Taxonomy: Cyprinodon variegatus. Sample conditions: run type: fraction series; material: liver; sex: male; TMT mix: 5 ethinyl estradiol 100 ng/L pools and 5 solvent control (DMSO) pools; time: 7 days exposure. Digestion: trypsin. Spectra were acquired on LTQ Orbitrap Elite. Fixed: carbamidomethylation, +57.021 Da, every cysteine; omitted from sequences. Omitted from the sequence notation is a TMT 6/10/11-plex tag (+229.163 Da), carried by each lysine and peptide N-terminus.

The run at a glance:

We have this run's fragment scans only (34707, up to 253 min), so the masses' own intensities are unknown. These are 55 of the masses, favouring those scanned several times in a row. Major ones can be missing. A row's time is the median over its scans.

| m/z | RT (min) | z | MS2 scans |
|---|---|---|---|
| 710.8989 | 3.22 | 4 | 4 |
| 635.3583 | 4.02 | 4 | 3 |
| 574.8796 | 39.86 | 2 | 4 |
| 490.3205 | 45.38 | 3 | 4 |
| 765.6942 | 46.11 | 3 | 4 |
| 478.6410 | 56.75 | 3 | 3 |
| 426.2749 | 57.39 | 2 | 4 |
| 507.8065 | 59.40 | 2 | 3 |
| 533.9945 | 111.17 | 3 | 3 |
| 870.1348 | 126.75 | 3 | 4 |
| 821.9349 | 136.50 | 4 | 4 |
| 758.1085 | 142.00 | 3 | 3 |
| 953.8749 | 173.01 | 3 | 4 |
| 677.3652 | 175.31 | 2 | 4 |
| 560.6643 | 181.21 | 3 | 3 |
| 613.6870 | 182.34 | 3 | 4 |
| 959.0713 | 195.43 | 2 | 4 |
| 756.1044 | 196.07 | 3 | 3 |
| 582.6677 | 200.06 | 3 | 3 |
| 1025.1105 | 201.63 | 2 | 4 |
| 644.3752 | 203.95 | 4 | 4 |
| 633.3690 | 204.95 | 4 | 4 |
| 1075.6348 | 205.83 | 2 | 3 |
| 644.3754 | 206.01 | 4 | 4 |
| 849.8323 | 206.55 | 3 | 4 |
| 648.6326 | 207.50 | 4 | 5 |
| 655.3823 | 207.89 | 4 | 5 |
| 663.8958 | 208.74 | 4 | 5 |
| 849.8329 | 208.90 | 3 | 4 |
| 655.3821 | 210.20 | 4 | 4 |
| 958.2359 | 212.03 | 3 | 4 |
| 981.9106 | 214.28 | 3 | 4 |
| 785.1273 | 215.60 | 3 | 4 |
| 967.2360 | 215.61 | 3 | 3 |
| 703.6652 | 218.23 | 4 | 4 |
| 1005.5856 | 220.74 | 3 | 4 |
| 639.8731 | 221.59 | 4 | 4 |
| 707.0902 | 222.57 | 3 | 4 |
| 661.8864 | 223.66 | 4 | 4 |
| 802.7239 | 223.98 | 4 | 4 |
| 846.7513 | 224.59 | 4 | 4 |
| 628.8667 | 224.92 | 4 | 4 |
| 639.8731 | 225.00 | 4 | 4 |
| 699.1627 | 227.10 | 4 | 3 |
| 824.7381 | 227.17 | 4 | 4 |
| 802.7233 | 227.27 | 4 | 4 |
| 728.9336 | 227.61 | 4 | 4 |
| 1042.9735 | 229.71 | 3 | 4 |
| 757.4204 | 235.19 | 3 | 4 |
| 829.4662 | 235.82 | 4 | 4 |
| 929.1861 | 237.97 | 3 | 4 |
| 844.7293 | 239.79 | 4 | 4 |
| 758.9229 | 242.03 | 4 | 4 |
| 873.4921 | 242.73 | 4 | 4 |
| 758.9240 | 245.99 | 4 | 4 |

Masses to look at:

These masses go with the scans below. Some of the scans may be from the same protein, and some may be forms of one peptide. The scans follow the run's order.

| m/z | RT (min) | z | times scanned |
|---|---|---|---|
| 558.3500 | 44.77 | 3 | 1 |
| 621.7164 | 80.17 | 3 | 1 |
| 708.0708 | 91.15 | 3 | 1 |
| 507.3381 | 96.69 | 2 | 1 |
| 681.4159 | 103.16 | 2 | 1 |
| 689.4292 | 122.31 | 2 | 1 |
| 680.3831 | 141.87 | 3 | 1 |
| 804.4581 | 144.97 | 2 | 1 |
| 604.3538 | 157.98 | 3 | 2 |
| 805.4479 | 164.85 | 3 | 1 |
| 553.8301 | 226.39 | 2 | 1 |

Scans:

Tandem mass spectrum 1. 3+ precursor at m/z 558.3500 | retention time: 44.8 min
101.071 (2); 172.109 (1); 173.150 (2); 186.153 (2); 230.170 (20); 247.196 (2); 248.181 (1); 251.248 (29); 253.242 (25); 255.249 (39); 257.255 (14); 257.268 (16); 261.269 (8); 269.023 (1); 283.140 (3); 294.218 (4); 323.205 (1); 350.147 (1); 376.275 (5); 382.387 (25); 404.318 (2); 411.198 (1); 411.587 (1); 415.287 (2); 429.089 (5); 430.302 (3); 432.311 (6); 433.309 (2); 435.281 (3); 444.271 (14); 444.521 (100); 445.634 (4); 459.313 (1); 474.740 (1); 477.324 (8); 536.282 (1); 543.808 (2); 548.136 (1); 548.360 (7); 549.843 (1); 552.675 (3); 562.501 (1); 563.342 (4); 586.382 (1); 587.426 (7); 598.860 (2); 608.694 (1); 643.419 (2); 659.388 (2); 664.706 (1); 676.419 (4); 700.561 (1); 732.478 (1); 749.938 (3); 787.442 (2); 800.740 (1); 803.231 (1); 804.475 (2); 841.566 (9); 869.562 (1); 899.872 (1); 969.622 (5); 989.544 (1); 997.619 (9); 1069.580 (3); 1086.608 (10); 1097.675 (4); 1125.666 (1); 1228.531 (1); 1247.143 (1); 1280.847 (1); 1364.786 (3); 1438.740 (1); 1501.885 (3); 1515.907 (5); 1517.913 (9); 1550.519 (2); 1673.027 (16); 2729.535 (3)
Sequence: KPGQQQATK [very strong, 99%]
Peaks accounted for: 101.071 (Imm-Q), 230.170 (whole tag), 294.218 (b1(2+)), 376.275 (y1), 435.281 (b4(2+)), 459.313 (y2-H2O), 477.324 (y2), 543.808 (y8(2+)), 548.360 (y3), 552.675 (precursor-NH3(3+)), 563.342 (b6(2+)), 587.426 (b1), 598.860 (b7(2+)), 659.388 (y4-NH3), 676.419 (y4), 804.475 (y5), 841.566 (a4), 869.562 (b4), 969.622 (a5), 997.619 (b5), 1069.580 (y8-NH3), 1086.608 (y8), 1097.675 (a6), 1125.666 (b6), 1673.027 (precursor)

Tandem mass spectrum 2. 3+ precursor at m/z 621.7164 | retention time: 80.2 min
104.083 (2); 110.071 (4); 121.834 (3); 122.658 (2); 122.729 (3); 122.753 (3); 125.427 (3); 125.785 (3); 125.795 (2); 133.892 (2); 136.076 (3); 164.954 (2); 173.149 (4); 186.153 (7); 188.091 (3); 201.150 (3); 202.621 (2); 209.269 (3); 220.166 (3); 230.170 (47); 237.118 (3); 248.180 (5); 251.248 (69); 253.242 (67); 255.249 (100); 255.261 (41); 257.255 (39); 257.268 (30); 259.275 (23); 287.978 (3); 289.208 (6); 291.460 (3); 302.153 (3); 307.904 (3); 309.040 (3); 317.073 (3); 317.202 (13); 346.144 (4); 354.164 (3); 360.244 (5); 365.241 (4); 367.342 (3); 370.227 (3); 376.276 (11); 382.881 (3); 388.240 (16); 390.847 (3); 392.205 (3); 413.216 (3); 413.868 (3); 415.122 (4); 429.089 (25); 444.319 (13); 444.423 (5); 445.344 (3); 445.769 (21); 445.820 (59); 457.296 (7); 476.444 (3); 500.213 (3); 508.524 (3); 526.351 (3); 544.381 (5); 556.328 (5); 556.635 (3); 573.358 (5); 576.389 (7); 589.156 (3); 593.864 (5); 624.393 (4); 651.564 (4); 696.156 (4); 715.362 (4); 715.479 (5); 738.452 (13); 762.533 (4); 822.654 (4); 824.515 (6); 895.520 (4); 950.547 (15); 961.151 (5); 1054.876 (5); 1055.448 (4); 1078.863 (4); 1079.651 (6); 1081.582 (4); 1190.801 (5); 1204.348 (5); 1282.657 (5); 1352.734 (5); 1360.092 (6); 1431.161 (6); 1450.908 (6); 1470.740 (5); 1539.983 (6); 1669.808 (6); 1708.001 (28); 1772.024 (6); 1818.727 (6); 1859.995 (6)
Sequence: SAPAKPNYSLK [strong, 90%]
Peaks accounted for: 136.076 (Imm-Y), 230.170 (whole tag), 289.208 (a1), 317.202 (b1), 360.244 (a2), 370.227 (y4(2+)), 376.276 (y1), 388.240 (b2), 457.296 (b5(2+)), 556.328 (b4), 576.389 (y3), 738.452 (y9(2+)), 950.547 (y6)

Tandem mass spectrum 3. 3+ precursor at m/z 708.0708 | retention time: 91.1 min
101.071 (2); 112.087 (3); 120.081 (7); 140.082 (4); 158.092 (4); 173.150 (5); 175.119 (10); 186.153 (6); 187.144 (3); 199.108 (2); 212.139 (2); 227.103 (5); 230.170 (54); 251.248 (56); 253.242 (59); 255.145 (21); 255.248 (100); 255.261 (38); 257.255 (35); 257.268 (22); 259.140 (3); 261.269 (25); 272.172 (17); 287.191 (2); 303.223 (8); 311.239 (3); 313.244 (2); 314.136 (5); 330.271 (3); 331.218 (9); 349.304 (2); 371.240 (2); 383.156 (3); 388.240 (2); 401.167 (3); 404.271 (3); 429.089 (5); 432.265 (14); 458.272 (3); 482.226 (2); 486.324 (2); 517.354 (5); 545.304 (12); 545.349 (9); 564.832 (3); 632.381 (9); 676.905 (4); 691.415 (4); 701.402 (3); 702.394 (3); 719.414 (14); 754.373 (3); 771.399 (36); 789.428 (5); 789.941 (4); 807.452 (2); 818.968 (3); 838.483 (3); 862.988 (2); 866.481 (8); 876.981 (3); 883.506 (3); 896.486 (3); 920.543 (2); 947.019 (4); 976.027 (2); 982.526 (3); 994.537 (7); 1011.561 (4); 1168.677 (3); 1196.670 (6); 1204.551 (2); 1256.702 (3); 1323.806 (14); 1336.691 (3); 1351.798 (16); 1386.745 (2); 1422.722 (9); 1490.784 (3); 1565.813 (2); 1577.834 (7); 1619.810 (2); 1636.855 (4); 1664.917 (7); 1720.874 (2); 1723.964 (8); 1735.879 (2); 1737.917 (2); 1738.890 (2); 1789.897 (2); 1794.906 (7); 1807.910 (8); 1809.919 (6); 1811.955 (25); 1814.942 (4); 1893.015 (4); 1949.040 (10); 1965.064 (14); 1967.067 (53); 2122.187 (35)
Sequence: TTLSSFQKPESSVPR [very strong, 99%]
Peaks accounted for: 101.071 (Imm-Q), 112.087 (Imm-R-NH3), 120.081 (Imm-F), 158.092 (y1-NH3), 175.119 (y1), 230.170 (whole tag), 255.145 (y2-NH3), 272.172 (y2), 303.223 (a1), 314.136 (PES internal), 331.218 (b1), 371.240 (y3), 401.167 (PESS internal), 404.271 (a2), 432.265 (b2), 458.272 (y4), 517.354 (a3), 545.304 (y5), 545.349 (b3), 564.832 (y8(2+)), 632.381 (b4), 691.415 (a5), 701.402 (b5-H2O), 702.394 (y10(2+)), 719.414 (b5), 754.373 (y7-NH3), 771.399 (y7), 789.428 (y12(2+)), 838.483 (a6), 866.481 (b6), 896.486 (y14(2+)), 994.537 (b7), 1323.806 (a8), 1351.798 (b8), 1386.745 (y10-NH3), 1577.834 (y12), 1664.917 (b11), 2122.187 (precursor)

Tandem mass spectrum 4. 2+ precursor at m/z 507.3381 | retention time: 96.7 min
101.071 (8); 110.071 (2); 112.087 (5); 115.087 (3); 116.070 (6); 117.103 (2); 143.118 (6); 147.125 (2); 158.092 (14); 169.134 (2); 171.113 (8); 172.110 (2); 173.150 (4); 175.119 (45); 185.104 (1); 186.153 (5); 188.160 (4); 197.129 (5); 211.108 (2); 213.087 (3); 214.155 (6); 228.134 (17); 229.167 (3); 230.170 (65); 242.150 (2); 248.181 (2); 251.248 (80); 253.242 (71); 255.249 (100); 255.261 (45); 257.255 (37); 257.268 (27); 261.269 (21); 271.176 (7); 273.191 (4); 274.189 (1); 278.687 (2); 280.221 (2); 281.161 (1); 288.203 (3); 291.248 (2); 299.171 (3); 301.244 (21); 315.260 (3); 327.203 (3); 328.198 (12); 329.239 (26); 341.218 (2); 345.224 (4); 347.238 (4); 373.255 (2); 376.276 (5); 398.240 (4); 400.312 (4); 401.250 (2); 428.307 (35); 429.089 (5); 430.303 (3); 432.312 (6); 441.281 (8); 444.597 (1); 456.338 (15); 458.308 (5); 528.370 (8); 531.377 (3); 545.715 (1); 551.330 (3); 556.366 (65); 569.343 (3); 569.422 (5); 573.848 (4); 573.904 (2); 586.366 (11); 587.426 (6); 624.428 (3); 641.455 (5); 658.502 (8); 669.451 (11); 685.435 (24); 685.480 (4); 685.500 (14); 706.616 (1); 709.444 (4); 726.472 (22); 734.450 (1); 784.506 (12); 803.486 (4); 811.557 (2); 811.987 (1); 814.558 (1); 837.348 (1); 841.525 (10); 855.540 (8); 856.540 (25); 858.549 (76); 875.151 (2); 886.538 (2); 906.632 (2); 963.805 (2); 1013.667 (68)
Sequence: VVQIGLR [very strong, 99%]
Peaks accounted for: 101.071 (Imm-Q), 112.087 (Imm-R-NH3), 158.092 (y1-NH3), 175.119 (y1), 230.170 (whole tag), 271.176 (y2-NH3), 288.203 (y2), 299.171 (QIG internal), 301.244 (a1), 328.198 (y3-NH3), 329.239 (b1), 341.218 (VQI internal), 345.224 (y3), 398.240 (VQIG internal), 400.312 (a2), 428.307 (b2), 441.281 (y4-NH3), 458.308 (y4), 528.370 (a3), 556.366 (b3), 569.343 (y5-NH3), 586.366 (y5), 641.455 (a4), 669.451 (b4), 685.435 (y6), 709.444 (b5-NH3), 726.472 (b5), 1013.667 (precursor)

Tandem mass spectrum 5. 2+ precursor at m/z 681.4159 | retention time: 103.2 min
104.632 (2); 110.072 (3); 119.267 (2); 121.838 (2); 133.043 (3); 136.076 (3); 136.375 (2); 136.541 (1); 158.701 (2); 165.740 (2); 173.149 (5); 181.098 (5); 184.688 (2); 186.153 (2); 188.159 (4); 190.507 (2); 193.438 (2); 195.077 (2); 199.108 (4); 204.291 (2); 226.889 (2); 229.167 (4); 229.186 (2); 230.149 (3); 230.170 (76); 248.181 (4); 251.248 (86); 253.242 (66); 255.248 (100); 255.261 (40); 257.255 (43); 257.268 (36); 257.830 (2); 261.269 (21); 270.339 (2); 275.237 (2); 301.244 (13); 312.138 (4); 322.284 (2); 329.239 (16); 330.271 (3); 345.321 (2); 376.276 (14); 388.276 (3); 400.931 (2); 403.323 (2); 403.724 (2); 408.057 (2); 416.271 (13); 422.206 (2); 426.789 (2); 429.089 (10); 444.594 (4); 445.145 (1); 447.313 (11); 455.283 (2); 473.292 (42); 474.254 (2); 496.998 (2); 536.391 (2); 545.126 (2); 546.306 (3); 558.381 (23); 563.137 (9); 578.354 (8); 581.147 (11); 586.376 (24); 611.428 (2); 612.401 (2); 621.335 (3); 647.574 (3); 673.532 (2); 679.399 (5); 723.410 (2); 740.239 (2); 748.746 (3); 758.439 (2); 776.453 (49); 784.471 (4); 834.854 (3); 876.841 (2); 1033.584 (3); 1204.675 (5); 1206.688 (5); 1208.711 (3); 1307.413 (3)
Sequence: VSGIPTMAK [very strong, 99%]
Peaks accounted for: 230.170 (whole tag), 301.244 (a1), 329.239 (b1), 376.276 (y1), 388.276 (a2), 416.271 (b2), 447.313 (y2), 455.283 (b3-H2O), 473.292 (b3), 558.381 (a4), 578.354 (y3), 586.376 (b4), 679.399 (y4), 758.439 (y5-H2O), 776.453 (y5), 784.471 (b6), 1033.584 (y8)

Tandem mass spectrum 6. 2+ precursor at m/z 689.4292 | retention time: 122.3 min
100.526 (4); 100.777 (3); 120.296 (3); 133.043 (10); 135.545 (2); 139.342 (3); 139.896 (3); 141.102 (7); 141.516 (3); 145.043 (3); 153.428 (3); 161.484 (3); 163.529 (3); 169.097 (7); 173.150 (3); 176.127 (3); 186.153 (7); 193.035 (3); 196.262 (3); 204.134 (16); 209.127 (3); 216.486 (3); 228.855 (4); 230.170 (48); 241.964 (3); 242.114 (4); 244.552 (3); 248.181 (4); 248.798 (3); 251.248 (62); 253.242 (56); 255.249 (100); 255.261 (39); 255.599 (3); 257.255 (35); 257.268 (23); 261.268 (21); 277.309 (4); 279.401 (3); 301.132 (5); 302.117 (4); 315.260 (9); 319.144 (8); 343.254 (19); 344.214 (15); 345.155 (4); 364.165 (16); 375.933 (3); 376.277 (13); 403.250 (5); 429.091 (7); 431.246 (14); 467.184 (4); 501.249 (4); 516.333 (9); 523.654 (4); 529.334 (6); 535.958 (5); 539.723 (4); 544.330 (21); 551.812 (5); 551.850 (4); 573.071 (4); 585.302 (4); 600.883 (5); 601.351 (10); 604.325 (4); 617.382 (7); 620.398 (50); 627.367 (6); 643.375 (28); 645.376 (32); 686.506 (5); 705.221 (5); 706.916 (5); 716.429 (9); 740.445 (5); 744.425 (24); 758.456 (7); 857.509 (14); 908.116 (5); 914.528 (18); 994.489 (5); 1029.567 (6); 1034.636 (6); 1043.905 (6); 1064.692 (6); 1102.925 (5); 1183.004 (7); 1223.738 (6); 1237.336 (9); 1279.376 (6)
Sequence: NSITIPFK [strong, 90%]
Peaks accounted for: 230.170 (whole tag), 344.214 (b1), 376.277 (y1), 403.250 (a2), 431.246 (b2), 516.333 (a3), 544.330 (b3), 617.382 (a4), 620.398 (y3), 627.367 (b4-H2O), 645.376 (b4), 740.445 (b5-H2O), 758.456 (b5), 1034.636 (y7)

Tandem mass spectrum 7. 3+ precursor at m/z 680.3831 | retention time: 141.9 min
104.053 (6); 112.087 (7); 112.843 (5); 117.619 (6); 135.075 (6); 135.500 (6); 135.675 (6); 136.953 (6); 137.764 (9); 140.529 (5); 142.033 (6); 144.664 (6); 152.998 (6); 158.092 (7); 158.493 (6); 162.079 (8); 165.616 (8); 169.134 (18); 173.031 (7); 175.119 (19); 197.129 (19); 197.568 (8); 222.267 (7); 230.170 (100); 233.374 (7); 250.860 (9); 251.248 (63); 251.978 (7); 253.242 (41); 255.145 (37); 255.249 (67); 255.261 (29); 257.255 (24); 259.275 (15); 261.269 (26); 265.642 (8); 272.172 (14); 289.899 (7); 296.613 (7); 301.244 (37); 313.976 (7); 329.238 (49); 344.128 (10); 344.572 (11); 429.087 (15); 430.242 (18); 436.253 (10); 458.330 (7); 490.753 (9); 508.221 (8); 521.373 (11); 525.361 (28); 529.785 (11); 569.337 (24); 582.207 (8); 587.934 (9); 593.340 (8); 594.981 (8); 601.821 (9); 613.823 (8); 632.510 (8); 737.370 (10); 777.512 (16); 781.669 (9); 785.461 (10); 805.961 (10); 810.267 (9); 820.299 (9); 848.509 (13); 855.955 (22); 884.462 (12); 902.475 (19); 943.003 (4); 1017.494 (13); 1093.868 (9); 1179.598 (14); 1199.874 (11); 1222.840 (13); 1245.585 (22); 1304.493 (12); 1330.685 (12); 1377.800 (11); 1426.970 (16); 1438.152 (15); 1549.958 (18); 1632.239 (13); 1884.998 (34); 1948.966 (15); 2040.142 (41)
Sequence: VPVLRPMDLMVEASPR [very strong, 99%]
Peaks accounted for: 104.053 (Imm-M), 112.087 (Imm-R-NH3), 158.092 (y1-NH3), 175.119 (y1), 230.170 (whole tag), 255.145 (y2-NH3), 272.172 (y2), 301.244 (a1), 329.238 (b1), 344.128 (PMD internal), 430.242 (y4), 525.361 (b3), 569.337 (b8(2+)), 777.512 (b5-NH3), 855.955 (y15(2+)), 884.462 (y8-H2O), 902.475 (y8), 1017.494 (y9)

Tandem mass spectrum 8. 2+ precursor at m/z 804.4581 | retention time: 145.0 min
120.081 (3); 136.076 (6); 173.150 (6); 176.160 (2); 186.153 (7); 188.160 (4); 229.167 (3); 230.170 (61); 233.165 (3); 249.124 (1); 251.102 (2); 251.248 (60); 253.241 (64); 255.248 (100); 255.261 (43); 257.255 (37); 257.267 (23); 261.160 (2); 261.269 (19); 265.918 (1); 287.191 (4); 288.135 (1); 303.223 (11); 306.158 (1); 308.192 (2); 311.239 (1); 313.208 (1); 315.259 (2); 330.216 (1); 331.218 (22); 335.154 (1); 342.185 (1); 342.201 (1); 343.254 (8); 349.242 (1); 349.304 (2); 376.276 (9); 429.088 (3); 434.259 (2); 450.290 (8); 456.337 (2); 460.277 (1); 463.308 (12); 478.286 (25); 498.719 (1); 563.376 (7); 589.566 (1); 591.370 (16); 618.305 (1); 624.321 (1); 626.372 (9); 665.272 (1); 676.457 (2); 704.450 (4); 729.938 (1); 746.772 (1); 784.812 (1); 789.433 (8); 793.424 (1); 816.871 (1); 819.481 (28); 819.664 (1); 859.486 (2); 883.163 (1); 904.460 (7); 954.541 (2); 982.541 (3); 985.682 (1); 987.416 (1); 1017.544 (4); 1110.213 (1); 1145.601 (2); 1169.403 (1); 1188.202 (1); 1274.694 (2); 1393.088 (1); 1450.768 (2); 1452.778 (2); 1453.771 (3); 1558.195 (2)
Sequence: TFLLDYYSK [very strong, 99%]
Peaks accounted for: 120.081 (Imm-F), 136.076 (Imm-Y), 230.170 (whole tag), 303.223 (a1), 331.218 (b1), 342.201 (LLD internal), 376.276 (y1), 450.290 (a2), 460.277 (b2-H2O), 463.308 (y2), 478.286 (b2), 563.376 (a3), 591.370 (b3), 626.372 (y3), 676.457 (a4), 704.450 (b4), 789.433 (y4), 819.481 (b5), 904.460 (y5), 982.541 (b6), 1017.544 (y6), 1145.601 (b7)

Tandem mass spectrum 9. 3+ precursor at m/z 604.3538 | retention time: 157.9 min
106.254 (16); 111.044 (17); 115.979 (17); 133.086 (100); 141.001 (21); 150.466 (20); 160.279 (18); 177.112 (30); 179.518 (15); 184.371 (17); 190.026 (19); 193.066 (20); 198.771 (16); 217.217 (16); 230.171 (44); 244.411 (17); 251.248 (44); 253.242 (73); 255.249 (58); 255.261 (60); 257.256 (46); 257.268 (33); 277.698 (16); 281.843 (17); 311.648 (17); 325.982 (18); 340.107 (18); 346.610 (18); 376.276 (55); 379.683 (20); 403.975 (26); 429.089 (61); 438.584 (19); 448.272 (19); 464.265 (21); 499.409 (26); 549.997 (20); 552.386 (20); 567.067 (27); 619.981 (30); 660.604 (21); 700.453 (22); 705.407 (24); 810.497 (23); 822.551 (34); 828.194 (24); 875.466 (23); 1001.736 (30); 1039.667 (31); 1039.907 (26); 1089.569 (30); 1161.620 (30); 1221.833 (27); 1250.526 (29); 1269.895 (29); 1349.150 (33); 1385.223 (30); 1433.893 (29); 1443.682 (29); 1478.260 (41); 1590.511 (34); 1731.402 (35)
Sequence: not identified

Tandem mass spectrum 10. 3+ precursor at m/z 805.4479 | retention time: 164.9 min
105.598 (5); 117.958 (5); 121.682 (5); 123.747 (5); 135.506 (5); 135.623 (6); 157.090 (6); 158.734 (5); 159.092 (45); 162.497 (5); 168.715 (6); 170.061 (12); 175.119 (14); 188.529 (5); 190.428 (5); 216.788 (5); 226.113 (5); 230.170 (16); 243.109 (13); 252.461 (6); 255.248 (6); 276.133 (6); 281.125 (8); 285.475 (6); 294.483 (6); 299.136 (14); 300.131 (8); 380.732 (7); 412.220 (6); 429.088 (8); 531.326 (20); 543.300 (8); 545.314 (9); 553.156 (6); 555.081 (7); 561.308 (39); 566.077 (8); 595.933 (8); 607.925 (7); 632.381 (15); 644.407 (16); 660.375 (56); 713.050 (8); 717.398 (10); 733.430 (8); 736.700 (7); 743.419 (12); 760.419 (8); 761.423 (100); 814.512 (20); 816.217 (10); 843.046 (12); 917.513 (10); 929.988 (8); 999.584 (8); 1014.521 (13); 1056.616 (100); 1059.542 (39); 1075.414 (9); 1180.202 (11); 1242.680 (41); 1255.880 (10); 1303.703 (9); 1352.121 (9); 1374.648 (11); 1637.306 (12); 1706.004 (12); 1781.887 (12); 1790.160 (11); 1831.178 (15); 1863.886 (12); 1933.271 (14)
Sequence: ETTVTPSNLWGGQGLLGVSIR [very strong, 99%]
Peaks accounted for: 159.092 (Imm-W), 175.119 (y1), 230.170 (whole tag), 243.109 (GGQ internal), 281.125 (PSN-H2O internal), 299.136 (PSN internal), 300.131 (GGQG internal), 412.220 (PSNL internal), 531.326 (y5), 543.300 (b3-H2O), 561.308 (b3), 632.381 (a4), 644.407 (y6), 660.375 (b4), 733.430 (a5), 743.419 (b5-H2O), 761.423 (b5), 814.512 (y8), 999.584 (y10), 1056.616 (y11), 1059.542 (b8), 1242.680 (y12)

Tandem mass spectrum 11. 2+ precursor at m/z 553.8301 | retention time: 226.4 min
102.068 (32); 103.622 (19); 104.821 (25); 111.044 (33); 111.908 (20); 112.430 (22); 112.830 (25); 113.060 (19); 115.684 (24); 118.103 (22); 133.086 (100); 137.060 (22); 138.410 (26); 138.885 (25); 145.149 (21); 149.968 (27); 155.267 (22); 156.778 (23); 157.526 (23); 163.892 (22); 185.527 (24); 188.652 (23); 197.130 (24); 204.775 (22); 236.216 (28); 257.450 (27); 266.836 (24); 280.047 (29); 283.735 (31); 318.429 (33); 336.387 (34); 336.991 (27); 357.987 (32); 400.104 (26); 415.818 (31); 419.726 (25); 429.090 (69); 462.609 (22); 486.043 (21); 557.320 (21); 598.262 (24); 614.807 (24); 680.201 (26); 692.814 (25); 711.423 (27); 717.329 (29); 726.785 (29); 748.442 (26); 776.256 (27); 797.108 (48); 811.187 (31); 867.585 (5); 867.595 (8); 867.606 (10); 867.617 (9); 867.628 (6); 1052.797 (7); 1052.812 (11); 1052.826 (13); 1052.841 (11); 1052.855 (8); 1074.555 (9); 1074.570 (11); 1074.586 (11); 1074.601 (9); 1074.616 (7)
Sequence: unassigned

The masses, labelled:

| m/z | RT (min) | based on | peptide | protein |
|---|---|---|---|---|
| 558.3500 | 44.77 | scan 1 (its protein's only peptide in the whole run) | KPGQQQATK | Actin-related protein 10 (A0A3Q2E8L9) (rests on one peptide) |
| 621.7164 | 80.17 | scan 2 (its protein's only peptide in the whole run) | SAPAKPNYSLK | WD repeat domain 5 (A0A3Q2E9J2) (rests on one peptide) |
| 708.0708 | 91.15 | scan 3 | TTLSSFQKPESSVPR | Sorting nexin (A0A3Q2CCK5) |
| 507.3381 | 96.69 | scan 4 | VVQIGLR | Agmatinase (putative) (A0A3Q2D0F0) |
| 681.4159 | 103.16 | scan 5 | VSGIPTMAK | Agmatinase (putative) (A0A3Q2D0F0) |
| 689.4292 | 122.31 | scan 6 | NSITIPFK | Purine rich element binding protein B (A0A3Q2CK66) |
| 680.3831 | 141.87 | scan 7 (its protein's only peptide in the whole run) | VPVLRPMDLMVEASPR | Serine/threonine-protein phosphatase 2A 55 kDa regulatory subunit B (A0A3Q2D9D9) (rests on one peptide) |
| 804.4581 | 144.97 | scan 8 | TFLLDYYSK | Sorting nexin (A0A3Q2CCK5) |
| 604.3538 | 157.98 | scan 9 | unknown | - |
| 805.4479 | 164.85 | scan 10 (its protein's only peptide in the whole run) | ETTVTPSNLWGGQGLLGVSIR | Golgi reassembly stacking protein 2 (A0A3Q2EHK0) (rests on one peptide) |
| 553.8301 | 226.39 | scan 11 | unknown | - |

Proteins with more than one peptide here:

- Scans 3 and 8: 2 peptides of Sorting nexin (A0A3Q2CCK5). These scans cover residues 47-61 and 208-216 of its 398 residues.
- Scans 4 and 5: 2 peptides of Agmatinase (putative) (A0A3Q2D0F0). These scans cover residues 60-68 and 226-232 of its 359 residues.